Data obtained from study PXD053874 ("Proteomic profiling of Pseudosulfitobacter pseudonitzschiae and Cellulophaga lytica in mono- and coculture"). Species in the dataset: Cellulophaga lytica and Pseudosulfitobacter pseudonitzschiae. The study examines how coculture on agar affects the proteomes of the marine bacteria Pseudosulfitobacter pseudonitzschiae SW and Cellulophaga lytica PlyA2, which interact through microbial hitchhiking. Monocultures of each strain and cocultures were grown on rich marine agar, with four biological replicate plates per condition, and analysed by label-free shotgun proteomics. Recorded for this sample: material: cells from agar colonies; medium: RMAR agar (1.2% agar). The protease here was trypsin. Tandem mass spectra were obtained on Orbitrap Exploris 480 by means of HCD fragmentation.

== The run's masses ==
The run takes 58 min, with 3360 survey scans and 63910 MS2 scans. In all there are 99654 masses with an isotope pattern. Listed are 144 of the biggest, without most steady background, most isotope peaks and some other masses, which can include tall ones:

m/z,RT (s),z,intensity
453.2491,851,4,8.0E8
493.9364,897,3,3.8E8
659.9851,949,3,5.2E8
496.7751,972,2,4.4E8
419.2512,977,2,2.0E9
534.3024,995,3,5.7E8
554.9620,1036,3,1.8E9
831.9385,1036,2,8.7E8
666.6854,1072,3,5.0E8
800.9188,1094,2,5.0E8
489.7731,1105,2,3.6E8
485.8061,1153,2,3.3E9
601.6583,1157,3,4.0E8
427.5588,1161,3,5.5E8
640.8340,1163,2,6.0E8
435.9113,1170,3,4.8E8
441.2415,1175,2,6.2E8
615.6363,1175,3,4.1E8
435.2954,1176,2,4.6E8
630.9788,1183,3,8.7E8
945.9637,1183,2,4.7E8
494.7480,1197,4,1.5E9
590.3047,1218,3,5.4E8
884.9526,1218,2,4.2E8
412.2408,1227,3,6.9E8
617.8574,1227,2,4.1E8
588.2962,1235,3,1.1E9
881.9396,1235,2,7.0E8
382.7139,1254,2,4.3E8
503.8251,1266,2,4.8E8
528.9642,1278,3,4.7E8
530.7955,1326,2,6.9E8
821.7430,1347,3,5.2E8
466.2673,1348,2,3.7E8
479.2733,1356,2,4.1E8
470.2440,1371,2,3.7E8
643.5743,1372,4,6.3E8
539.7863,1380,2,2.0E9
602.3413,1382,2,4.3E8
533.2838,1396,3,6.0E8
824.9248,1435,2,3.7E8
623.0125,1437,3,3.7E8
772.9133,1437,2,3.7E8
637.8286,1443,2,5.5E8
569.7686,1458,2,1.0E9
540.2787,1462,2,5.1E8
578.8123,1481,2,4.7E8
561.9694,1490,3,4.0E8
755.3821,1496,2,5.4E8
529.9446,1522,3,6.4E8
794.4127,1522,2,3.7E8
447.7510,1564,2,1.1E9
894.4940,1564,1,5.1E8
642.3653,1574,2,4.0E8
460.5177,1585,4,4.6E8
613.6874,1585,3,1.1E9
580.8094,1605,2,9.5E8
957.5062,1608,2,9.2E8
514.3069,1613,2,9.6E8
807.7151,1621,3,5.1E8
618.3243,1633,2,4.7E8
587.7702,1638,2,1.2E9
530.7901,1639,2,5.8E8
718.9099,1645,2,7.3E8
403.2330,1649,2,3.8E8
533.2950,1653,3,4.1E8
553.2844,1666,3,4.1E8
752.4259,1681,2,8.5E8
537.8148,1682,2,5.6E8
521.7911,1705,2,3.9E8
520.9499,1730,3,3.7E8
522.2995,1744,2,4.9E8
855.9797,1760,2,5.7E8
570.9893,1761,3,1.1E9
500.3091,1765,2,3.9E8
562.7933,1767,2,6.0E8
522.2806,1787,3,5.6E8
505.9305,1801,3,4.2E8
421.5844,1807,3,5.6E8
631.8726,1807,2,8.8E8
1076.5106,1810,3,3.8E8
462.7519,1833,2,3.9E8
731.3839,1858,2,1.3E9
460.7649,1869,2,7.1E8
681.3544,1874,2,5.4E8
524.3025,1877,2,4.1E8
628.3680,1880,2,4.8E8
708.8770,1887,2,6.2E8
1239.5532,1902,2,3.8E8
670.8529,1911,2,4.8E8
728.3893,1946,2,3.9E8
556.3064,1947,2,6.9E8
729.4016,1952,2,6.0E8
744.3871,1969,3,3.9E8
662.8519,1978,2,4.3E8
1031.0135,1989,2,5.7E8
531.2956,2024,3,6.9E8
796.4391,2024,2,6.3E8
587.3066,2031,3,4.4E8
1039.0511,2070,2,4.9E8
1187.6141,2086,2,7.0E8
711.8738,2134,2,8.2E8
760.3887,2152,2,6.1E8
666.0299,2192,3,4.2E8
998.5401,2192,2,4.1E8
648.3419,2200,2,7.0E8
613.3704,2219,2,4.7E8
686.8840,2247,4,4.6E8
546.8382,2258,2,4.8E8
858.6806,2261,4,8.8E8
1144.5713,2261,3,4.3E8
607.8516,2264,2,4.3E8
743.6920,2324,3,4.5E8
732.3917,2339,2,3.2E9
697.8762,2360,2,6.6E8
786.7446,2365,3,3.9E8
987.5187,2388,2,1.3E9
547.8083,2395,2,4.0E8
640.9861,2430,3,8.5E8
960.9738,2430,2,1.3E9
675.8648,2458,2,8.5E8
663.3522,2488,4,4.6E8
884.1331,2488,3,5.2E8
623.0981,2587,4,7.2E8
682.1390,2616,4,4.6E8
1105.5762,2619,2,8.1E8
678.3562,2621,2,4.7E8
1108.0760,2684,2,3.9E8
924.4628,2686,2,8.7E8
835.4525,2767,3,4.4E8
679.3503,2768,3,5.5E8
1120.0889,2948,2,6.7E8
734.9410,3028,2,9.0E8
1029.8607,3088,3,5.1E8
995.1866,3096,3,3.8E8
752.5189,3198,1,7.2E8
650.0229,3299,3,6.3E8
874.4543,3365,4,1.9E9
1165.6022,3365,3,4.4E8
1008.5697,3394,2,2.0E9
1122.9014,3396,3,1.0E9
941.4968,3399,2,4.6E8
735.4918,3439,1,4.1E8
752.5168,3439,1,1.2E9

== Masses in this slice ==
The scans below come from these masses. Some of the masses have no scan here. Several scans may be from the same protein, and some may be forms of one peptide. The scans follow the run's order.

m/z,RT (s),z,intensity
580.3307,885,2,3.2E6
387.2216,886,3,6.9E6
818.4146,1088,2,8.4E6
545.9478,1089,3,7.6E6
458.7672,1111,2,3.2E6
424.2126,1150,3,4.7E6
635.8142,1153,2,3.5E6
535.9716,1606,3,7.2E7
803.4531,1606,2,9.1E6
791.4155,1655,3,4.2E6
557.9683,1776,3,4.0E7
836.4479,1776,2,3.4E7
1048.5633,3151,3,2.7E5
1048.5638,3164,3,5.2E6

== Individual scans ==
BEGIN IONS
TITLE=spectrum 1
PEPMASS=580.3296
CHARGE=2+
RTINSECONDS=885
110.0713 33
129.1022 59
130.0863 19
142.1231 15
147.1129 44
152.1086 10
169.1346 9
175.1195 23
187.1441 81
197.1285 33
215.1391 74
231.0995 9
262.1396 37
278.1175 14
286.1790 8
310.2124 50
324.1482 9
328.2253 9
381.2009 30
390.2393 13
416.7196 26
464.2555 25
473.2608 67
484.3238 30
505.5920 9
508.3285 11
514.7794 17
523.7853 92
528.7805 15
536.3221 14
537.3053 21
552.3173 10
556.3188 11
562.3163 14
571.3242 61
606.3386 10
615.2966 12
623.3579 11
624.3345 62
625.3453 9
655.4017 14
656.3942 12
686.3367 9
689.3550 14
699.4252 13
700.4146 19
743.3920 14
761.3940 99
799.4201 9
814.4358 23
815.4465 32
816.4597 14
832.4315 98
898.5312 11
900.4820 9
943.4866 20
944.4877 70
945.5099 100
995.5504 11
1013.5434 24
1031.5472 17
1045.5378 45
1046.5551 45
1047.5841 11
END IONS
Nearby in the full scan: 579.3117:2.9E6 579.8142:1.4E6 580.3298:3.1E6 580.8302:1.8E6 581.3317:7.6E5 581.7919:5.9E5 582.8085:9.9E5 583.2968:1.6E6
Sequence: LTLAHSFKDK
Match confidence: 99%
Protein: Tryptophan--tRNA ligase (Celly_1422, F0RHY5)
Assigned peaks: [(147.11, "y1"), (262.14, "y2"), (390.24, "y3"), (537.31, "y4"), (624.33, "y5"), (761.39, "y6"), (381.20, "y6^2"), (832.43, "y7"), (416.72, "y7^2"), (945.51, "y8"), (473.26, "y8^2"), (1046.56, "y9"), (523.79, "y9^2"), (215.14, "b2"), (328.23, "b3"), (536.32, "b5"), (623.36, "b6"), (1013.54, "b9"), (129.10, "y1-H2O"), (130.09, "y1-NH3"), (743.39, "y6-H2O"), (464.26, "y8-H2O^2"), (514.78, "y9-H2O^2"), (197.13, "b2-H2O"), (310.21, "b3-H2O"), (187.14, "a2"), (508.33, "a5"), (571.32, "prec-H2O^2"), (286.18, "int. TLA"), (110.07, "immonium H")]

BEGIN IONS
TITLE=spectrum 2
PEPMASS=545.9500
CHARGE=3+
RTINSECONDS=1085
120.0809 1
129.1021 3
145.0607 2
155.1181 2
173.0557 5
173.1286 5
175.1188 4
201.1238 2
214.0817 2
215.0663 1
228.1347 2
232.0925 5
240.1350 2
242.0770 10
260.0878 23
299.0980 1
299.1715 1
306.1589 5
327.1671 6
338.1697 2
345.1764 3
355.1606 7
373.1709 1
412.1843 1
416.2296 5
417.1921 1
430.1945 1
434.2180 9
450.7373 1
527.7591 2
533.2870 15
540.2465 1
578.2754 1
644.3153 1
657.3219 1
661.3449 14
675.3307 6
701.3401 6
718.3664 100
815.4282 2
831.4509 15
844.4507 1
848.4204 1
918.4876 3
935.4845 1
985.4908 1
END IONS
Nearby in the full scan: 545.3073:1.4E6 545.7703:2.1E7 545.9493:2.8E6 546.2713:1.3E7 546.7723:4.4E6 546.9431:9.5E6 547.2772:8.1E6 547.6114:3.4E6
Sequence: VQEESKFIPGTDGTK
Match confidence: 90%
Protein: Tryptophan--tRNA ligase (Celly_1422, F0RHY5)
Assigned peaks: [(578.28, "y6"), (675.33, "y7"), (338.17, "y7^2"), (935.48, "y9"), (228.13, "b2"), (701.34, "b6"), (848.42, "b7"), (129.10, "y1-H2O"), (657.32, "y7-H2O"), (120.08, "immonium F")]
Probable second peptide in the scan: DGSIGQVQMR, charge 2, m/z 545.77; its peaks: b2 173.06, y1 175.12, b3 260.09, y2 306.16, b4 373.17, b5 430.19, y3 434.22, y4 533.29, y5 661.34, y6 718.37, y7 831.45, y8 918.49

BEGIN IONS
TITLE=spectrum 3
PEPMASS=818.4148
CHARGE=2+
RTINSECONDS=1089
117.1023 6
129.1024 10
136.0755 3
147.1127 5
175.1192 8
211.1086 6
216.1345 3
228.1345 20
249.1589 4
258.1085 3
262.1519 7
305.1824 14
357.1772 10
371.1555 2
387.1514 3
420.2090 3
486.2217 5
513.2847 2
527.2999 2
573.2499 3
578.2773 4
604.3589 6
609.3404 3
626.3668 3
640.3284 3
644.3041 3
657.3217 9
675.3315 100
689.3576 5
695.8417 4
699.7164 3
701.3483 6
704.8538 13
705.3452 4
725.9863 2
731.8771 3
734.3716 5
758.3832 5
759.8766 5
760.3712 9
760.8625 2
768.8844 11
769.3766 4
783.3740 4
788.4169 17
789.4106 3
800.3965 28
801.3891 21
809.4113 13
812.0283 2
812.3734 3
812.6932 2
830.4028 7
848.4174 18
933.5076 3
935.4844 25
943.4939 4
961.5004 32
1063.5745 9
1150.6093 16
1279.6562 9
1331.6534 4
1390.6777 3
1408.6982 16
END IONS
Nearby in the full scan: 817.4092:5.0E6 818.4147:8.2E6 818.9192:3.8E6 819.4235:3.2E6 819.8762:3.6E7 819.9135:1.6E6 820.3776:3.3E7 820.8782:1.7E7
The same neutral mass as scan 2, in a different charge state and at about the same time. Shared peaks include scan 2's b2, b6, b7, y6, y7 and y9.
Sequence: VQEESKFIPGTDGTK
Match confidence: 99%
Protein: Tryptophan--tRNA ligase (Celly_1422, F0RHY5)
Assigned peaks: [(147.11, "y1"), (305.18, "y3"), (420.21, "y4"), (578.28, "y6"), (675.33, "y7"), (788.42, "y8"), (935.48, "y9"), (1063.57, "y10"), (1150.61, "y11"), (1279.66, "y12"), (640.33, "y12^2"), (1408.70, "y13"), (704.85, "y13^2"), (768.88, "y14^2"), (228.13, "b2"), (357.18, "b3"), (486.22, "b4"), (573.25, "b5"), (701.35, "b6"), (848.42, "b7"), (961.50, "b8"), (1331.65, "b12"), (129.10, "y1-H2O"), (657.32, "y7-H2O"), (1390.68, "y13-H2O"), (695.84, "y13-H2O^2"), (759.88, "y14-H2O^2"), (760.37, "y14-NH3^2"), (211.11, "b2-NH3"), (830.40, "b7-H2O"), (943.49, "b8-H2O"), (933.51, "a8"), (809.41, "prec-H2O^2"), (216.13, "int. SK"), (258.11, "int. QE"), (371.16, "int. PGTD"), (387.15, "int. QEE")]

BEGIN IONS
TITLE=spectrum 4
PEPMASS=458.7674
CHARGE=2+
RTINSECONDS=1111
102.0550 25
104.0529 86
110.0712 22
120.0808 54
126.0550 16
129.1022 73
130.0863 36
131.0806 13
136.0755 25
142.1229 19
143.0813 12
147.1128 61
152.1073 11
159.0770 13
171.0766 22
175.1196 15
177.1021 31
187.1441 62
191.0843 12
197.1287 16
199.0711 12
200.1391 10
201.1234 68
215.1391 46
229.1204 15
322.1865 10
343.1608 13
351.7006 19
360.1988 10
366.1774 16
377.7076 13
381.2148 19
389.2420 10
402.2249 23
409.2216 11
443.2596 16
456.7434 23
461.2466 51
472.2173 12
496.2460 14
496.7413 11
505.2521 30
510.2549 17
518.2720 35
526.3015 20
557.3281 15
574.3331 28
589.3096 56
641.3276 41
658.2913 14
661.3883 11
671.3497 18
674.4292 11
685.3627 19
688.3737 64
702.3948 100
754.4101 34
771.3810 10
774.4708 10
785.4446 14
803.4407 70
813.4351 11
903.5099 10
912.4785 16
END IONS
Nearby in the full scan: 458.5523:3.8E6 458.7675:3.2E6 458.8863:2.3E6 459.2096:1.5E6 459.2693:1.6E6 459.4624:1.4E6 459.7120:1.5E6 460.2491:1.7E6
Against scan 1, this peptide measures about 243.12 Da lighter. Recurring here: that scan's b2 and y1. Shifted by that mass, divided by the ion's charge: scan 1's y5 to 381.21 (y3 here), y6 to 518.27 (y4 here), y7 to 589.31 (y5 here), y8 to 702.39 (y6 here), y8^2 to 351.70 (y6^2 here).
Sequence: LTLAHSFK
Match confidence: 99%
Protein: Tryptophan--tRNA ligase (Celly_1422, F0RHY5)
Assigned peaks: [(147.11, "y1"), (381.21, "y3"), (518.27, "y4"), (589.31, "y5"), (702.39, "y6"), (351.70, "y6^2"), (803.44, "y7"), (402.22, "y7^2"), (215.14, "b2"), (129.10, "y1-H2O"), (130.09, "y1-NH3"), (685.36, "y6-NH3"), (197.13, "b2-H2O"), (187.14, "a2"), (322.19, "int. LAH"), (409.22, "int. LAHS"), (110.07, "immonium H"), (120.08, "immonium F")]
Probable second peptide in the scan: ESMNGTIDHLEK, charge 3, m/z 458.55; its peaks: y3 389.24, y4 526.30, y5 641.33, y6 754.41, y8 912.48

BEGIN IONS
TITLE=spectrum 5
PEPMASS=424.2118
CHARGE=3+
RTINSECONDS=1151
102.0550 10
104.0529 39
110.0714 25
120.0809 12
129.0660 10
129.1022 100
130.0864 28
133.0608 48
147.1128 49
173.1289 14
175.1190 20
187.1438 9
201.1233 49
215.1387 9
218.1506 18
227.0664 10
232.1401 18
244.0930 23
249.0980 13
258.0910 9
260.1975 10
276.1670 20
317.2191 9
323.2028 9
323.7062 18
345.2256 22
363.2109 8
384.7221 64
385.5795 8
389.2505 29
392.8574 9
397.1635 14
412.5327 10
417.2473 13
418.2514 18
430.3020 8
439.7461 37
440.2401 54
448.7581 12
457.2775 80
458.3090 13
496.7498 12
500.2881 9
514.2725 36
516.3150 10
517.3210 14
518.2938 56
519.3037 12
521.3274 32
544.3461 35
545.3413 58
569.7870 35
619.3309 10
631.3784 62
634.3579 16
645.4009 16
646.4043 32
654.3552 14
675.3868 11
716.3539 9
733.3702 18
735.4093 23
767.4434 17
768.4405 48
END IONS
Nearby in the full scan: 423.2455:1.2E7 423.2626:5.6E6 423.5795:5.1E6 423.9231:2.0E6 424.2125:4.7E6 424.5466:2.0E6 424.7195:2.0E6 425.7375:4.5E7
Sequence: DQMQHLEITR
Match confidence: 99%
Protein: Tryptophan--tRNA ligase (Celly_1422, F0RHY5)
Assigned peaks: [(175.12, "y1"), (276.17, "y2"), (389.25, "y3"), (518.29, "y4"), (631.38, "y5"), (768.44, "y6"), (384.72, "y6^2"), (514.27, "y8^2"), (244.09, "b2"), (500.29, "y4-H2O"), (439.75, "y7-H2O^2"), (440.24, "y7-NH3^2"), (569.79, "y9-NH3^2"), (227.07, "b2-NH3"), (397.16, "int. MQH"), (102.06, "immonium E"), (104.05, "immonium M"), (110.07, "immonium H")]

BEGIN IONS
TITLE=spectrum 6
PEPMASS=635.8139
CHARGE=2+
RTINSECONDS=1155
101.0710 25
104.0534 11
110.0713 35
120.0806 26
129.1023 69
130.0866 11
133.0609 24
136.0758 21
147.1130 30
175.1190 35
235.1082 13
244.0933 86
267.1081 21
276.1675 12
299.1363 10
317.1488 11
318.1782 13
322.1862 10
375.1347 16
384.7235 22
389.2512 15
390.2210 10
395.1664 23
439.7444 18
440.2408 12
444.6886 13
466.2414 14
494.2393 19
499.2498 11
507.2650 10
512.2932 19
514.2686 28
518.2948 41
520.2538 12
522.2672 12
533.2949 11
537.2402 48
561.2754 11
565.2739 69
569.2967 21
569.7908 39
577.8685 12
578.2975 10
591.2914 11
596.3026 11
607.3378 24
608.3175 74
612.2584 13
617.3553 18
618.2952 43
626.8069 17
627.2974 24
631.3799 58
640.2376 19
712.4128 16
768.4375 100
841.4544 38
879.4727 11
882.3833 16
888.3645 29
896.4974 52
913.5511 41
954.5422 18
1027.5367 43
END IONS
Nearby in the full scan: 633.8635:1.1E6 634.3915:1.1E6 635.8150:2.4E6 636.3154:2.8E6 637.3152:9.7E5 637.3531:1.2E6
Same neutral mass as scan 5, in a different charge state and at about the same time. The peaks in common include that scan's y1, y2, y3, y4, y5, y6, y6^2 and y8^2.
Sequence: DQMQHLEITR
Match confidence: 99%
Protein: Tryptophan--tRNA ligase (Celly_1422, F0RHY5)
Assigned peaks: [(175.12, "y1"), (276.17, "y2"), (389.25, "y3"), (518.29, "y4"), (631.38, "y5"), (768.44, "y6"), (384.72, "y6^2"), (896.50, "y7"), (1027.54, "y8"), (514.27, "y8^2"), (578.30, "y9^2"), (244.09, "b2"), (375.13, "b3"), (882.38, "b7"), (879.47, "y7-NH3"), (439.74, "y7-H2O^2"), (440.24, "y7-NH3^2"), (569.30, "y9-H2O^2"), (569.79, "y9-NH3^2"), (626.81, "prec-H2O^2"), (627.30, "prec-NH3^2"), (101.07, "immonium Q"), (104.05, "immonium M"), (110.07, "immonium H")]

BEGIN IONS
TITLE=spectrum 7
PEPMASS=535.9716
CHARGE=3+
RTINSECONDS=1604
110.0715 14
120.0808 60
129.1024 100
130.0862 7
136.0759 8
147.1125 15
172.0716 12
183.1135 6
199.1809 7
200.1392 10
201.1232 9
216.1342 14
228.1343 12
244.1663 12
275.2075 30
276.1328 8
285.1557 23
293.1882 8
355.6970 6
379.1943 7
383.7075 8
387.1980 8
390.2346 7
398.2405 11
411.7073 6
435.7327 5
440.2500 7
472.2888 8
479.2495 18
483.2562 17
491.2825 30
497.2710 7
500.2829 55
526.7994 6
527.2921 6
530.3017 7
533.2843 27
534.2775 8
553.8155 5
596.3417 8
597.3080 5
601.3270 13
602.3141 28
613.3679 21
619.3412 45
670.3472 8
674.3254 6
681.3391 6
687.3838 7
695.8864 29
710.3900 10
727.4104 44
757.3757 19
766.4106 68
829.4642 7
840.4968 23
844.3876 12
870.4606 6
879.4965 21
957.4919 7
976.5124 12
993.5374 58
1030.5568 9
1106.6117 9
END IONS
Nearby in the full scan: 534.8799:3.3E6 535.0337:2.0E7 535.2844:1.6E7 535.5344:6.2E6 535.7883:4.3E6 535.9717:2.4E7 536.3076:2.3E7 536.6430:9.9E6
Sequence: SKGNLINLFQTDKK
Match confidence: 99%
Protein: Tryptophan--tRNA ligase (Celly_1422, F0RHY5)
Assigned peaks: [(147.11, "y1"), (275.21, "y2"), (390.23, "y3"), (491.28, "y4"), (619.34, "y5"), (766.41, "y6"), (383.71, "y6^2"), (879.50, "y7"), (440.25, "y7^2"), (993.54, "y8"), (497.27, "y8^2"), (1106.61, "y9"), (553.82, "y9^2"), (695.89, "y12^2"), (216.13, "b2"), (387.20, "b4"), (500.28, "b5"), (613.37, "b6"), (727.41, "b7"), (840.50, "b8"), (129.10, "y1-H2O"), (130.09, "y1-NH3"), (601.33, "y5-H2O"), (602.31, "y5-NH3"), (976.51, "y8-NH3"), (483.26, "b5-NH3"), (596.34, "b6-NH3"), (710.39, "b7-NH3"), (355.70, "b7-NH3^2"), (472.29, "a5"), (172.07, "int. GN"), (200.14, "int. NL-CO"), (228.13, "int. NL"), (276.13, "int. FQ"), (285.16, "int. GNL"), (398.24, "int. GNLI"), (120.08, "immonium F")]

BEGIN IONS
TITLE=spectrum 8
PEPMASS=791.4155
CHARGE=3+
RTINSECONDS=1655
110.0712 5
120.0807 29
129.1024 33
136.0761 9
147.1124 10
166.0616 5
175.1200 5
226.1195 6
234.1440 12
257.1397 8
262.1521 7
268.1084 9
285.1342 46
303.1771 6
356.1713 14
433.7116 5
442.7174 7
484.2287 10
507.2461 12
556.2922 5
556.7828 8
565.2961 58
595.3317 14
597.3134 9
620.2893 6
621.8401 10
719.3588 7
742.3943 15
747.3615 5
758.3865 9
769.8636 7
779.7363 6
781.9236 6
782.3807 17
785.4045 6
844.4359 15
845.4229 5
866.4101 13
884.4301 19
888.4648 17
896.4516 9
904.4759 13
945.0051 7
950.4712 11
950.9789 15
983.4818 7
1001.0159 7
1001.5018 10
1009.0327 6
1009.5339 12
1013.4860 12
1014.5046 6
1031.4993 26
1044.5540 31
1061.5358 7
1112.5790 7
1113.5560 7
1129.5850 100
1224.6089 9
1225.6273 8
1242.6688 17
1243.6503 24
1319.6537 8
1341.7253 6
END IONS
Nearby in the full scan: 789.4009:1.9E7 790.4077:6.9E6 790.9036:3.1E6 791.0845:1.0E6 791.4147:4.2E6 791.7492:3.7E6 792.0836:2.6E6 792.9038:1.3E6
Sequence: FHAQLGETFVLPQGKVQEESK
Match confidence: 99%
Protein: Tryptophan--tRNA ligase (Celly_1422, F0RHY5)
Assigned peaks: [(147.11, "y1"), (234.14, "y2"), (620.29, "y5"), (719.36, "y6"), (904.48, "y8"), (1129.59, "y10"), (565.30, "y10^2"), (1242.67, "y11"), (621.84, "y11^2"), (1341.73, "y12"), (888.46, "y16^2"), (945.01, "y17^2"), (1009.03, "y18^2"), (1044.55, "y19^2"), (742.39, "y20^3"), (285.13, "b2"), (356.17, "b3"), (484.23, "b4"), (597.31, "b5"), (884.43, "b8"), (442.72, "b8^2"), (1031.50, "b9"), (1243.65, "b11"), (1113.56, "b20^2"), (129.10, "y1-H2O"), (556.29, "y10-H2O^2"), (866.41, "b8-H2O"), (433.71, "b8-H2O^2"), (1013.49, "b9-H2O"), (507.25, "b9-H2O^2"), (556.78, "b10-H2O^2"), (1225.63, "b11-H2O"), (1061.54, "b19-NH3^2"), (257.14, "a2"), (785.40, "prec-H2O^3"), (226.12, "int. PQ"), (110.07, "immonium H"), (120.08, "immonium F"), (1009.53, "y18^2 M+1")]

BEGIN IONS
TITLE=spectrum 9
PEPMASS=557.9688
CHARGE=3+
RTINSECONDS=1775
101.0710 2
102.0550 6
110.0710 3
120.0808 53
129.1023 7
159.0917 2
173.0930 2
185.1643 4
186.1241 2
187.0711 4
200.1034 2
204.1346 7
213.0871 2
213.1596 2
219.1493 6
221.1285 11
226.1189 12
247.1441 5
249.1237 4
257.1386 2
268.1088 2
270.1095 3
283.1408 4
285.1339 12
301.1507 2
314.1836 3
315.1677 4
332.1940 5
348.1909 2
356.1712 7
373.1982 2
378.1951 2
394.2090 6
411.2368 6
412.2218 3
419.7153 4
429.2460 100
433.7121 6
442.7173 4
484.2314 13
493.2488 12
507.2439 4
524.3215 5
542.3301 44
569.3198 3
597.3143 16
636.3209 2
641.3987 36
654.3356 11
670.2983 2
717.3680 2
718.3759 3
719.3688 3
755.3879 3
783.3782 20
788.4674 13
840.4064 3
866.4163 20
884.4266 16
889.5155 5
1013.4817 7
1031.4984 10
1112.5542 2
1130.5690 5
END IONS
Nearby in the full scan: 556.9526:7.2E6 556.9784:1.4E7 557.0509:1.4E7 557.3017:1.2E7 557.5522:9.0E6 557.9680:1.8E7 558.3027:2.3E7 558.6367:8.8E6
Relative to scan 8, this peptide measures about 700.34 Da lighter. Shared peaks include scan 8's b2, b3, b4, b5, b8, b8^2 and b9. Moved by the same mass: that scan's y8 to 204.13 (y2 here), y10 to 429.25 (y4 here), y11 to 542.33 (y5 here), y12 to 641.40 (y6 here).
Sequence: FHAQLGETFVLPQGK
Match confidence: 99%
Protein: Tryptophan--tRNA ligase (Celly_1422, F0RHY5)
Assigned peaks: [(204.13, "y2"), (332.19, "y3"), (429.25, "y4"), (542.33, "y5"), (641.40, "y6"), (788.47, "y7"), (889.52, "y8"), (285.13, "b2"), (356.17, "b3"), (484.23, "b4"), (597.31, "b5"), (654.34, "b6"), (783.38, "b7"), (884.43, "b8"), (442.72, "b8^2"), (1031.50, "b9"), (1130.57, "b10"), (129.10, "y1-H2O"), (186.12, "y2-H2O"), (314.18, "y3-H2O"), (315.17, "y3-NH3"), (411.24, "y4-H2O"), (412.22, "y4-NH3"), (636.32, "b6-H2O"), (866.42, "b8-H2O"), (433.71, "b8-H2O^2"), (1013.48, "b9-H2O"), (507.24, "b9-H2O^2"), (1112.55, "b10-H2O"), (257.14, "a2"), (569.32, "a5"), (755.39, "a7"), (185.16, "int. VL-CO"), (187.07, "int. GE"), (200.10, "int. AQ"), (213.16, "int. VL"), (219.15, "int. FV-CO"), (221.13, "int. TF-CO"), (226.12, "int. PQ"), (247.14, "int. FV"), (249.12, "int. TF"), (283.14, "int. PQG"), (348.19, "int. TFV"), (101.07, "immonium Q"), (102.06, "immonium E"), (110.07, "immonium H"), (120.08, "immonium F")]

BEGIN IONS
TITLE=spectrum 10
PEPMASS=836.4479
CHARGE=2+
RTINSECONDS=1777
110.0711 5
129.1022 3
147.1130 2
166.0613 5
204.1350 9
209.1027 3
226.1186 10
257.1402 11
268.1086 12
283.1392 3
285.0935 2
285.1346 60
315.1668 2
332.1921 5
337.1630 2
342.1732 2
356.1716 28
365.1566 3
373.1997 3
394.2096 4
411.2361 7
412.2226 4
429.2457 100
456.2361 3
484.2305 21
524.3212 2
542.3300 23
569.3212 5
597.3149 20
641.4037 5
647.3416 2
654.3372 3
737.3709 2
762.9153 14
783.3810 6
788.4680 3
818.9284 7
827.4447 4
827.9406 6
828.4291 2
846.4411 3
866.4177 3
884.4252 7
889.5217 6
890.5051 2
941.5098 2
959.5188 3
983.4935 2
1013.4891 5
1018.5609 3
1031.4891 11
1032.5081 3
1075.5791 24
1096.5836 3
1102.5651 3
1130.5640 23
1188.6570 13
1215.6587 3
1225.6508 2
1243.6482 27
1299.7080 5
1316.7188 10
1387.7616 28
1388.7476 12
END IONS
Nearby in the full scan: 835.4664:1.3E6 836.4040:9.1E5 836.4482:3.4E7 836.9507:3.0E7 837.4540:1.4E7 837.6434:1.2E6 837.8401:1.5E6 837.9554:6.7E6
The same neutral mass as scan 9, in a different charge state and at about the same time. The peaks in common include that scan's b10, y2, y3, y4, y5, y6, y7 and y8.
Sequence: FHAQLGETFVLPQGK
Match confidence: 99%
Protein: Tryptophan--tRNA ligase (Celly_1422, F0RHY5)
Assigned peaks: [(147.11, "y1"), (204.14, "y2"), (332.19, "y3"), (429.25, "y4"), (542.33, "y5"), (641.40, "y6"), (788.47, "y7"), (889.52, "y8"), (1018.56, "y9"), (1075.58, "y10"), (1188.66, "y11"), (1316.72, "y12"), (1387.76, "y13"), (762.92, "y14^2"), (285.13, "b2"), (356.17, "b3"), (484.23, "b4"), (597.31, "b5"), (654.34, "b6"), (783.38, "b7"), (884.43, "b8"), (1031.49, "b9"), (1130.56, "b10"), (1243.65, "b11"), (129.10, "y1-H2O"), (315.17, "y3-NH3"), (411.24, "y4-H2O"), (412.22, "y4-NH3"), (1299.71, "y12-NH3"), (866.42, "b8-H2O"), (1013.49, "b9-H2O"), (257.14, "a2"), (456.24, "a4"), (569.32, "a5"), (1102.57, "a10"), (1215.66, "a11"), (827.44, "prec-H2O^2"), (827.94, "prec-NH3^2"), (209.10, "int. HA"), (226.12, "int. PQ"), (283.14, "int. PQG"), (337.16, "int. HAQ"), (110.07, "immonium H")]

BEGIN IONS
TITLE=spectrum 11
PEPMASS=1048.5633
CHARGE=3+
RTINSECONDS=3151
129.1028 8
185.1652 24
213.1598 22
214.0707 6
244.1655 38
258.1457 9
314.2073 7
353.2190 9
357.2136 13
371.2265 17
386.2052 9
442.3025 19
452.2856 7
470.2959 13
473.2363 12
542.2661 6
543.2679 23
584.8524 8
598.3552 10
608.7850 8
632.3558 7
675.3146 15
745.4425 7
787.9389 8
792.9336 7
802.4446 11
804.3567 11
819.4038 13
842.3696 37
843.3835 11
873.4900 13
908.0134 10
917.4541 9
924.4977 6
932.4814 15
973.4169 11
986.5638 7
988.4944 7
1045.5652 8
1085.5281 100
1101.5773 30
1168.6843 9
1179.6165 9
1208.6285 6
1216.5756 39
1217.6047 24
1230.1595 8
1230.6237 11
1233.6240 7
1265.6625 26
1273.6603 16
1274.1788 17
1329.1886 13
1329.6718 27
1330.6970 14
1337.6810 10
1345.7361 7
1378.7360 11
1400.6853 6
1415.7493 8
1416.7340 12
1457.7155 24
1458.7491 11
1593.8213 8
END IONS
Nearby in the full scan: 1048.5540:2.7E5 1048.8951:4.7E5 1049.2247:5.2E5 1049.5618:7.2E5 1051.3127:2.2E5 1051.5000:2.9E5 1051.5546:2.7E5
Sequence: VLTGVQSTGVPHLGNILGAIMPAIEMANDPK
Match confidence: 99%
Protein: Tryptophan--tRNA ligase (Celly_1422, F0RHY5)
Assigned peaks: [(244.17, "y2"), (473.24, "y4"), (675.31, "y6"), (804.36, "y7"), (917.45, "y8"), (988.49, "y9"), (1085.53, "y10"), (543.27, "y10^2"), (1216.58, "y11"), (608.79, "y11^2"), (1329.67, "y12"), (1400.69, "y13"), (1457.72, "y14"), (1101.58, "y21^2"), (1179.62, "y23^2"), (1230.16, "y24^2"), (1273.66, "y25^2"), (1337.68, "y26^2"), (1415.75, "y28^2"), (213.16, "b2"), (314.21, "b3"), (371.23, "b4"), (470.30, "b5"), (598.36, "b6"), (908.01, "b19^2"), (129.10, "y1-H2O"), (1329.19, "y26-NH3^2"), (1378.74, "y27-NH3^2"), (353.22, "b4-H2O"), (452.29, "b5-H2O"), (185.17, "a2"), (442.30, "a5"), (258.15, "int. TGV"), (386.21, "int. TGVQ"), (542.27, "int. PAIEM"), (632.36, "int. PHLGNI")]
Probable second peptide in the scan: GSVFLSQLGYIIGQENLMK, charge 2, m/z 1049.06; its peaks: y7 819.40, y8 932.48, y9 1045.57, y10 1208.63, y11 1265.66

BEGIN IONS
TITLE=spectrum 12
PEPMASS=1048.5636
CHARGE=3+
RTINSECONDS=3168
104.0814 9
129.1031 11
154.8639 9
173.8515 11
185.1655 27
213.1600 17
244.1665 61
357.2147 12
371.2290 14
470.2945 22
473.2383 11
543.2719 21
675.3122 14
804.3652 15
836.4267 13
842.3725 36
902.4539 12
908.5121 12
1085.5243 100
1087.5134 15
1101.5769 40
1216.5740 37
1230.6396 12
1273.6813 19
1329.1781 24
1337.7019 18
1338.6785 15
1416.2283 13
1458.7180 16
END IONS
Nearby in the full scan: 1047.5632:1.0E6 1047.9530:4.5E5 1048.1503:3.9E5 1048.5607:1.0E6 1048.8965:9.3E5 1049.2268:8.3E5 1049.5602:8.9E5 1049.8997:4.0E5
The same precursor as scan 11 and at about the same time. Recurring here: scan 11's y6, y7, y10, y10^2, y11, y21^2, y25^2 and y26^2.
Sequence: VLTGVQSTGVPHLGNILGAIMPAIEMANDPK
Match confidence: 90%
Protein: Tryptophan--tRNA ligase (Celly_1422, F0RHY5)
Assigned peaks: [(244.17, "y2"), (473.24, "y4"), (675.31, "y6"), (804.37, "y7"), (1085.52, "y10"), (543.27, "y10^2"), (1216.57, "y11"), (1101.58, "y21^2"), (1273.68, "y25^2"), (1337.70, "y26^2"), (213.16, "b2"), (371.23, "b4"), (470.29, "b5"), (129.10, "y1-H2O"), (1329.18, "y26-NH3^2"), (185.17, "a2")]

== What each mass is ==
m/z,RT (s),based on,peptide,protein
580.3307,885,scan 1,LTLAHSFKDK,Tryptophan--tRNA ligase (F0RHY5)
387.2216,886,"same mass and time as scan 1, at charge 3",LTLAHSFKDK,Tryptophan--tRNA ligase (F0RHY5)
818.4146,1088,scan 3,VQEESKFIPGTDGTK,Tryptophan--tRNA ligase (F0RHY5)
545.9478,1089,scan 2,VQEESKFIPGTDGTK,Tryptophan--tRNA ligase (F0RHY5)
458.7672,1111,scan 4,LTLAHSFK,Tryptophan--tRNA ligase (F0RHY5)
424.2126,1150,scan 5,DQMQHLEITR,Tryptophan--tRNA ligase (F0RHY5)
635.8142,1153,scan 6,DQMQHLEITR,Tryptophan--tRNA ligase (F0RHY5)
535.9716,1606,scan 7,SKGNLINLFQTDKK,Tryptophan--tRNA ligase (F0RHY5)
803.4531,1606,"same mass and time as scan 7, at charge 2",SKGNLINLFQTDKK,Tryptophan--tRNA ligase (F0RHY5)
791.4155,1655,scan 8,FHAQLGETFVLPQGKVQEESK,Tryptophan--tRNA ligase (F0RHY5)
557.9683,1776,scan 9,FHAQLGETFVLPQGK,Tryptophan--tRNA ligase (F0RHY5)
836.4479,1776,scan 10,FHAQLGETFVLPQGK,Tryptophan--tRNA ligase (F0RHY5)
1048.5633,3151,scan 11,VLTGVQSTGVPHLGNILGAIMPAIEMANDPK,Tryptophan--tRNA ligase (F0RHY5)
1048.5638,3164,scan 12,VLTGVQSTGVPHLGNILGAIMPAIEMANDPK,Tryptophan--tRNA ligase (F0RHY5)

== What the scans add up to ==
- Scans 1, 2, 3, 4, 5, 6, 7, 8, 9, 10, 11 and 12: 8 peptides of Tryptophan--tRNA ligase (Celly_1422, F0RHY5). These scans cover residues 4-34, 104-113, 148-157, 163-192 and 196-209 of its 322 residues.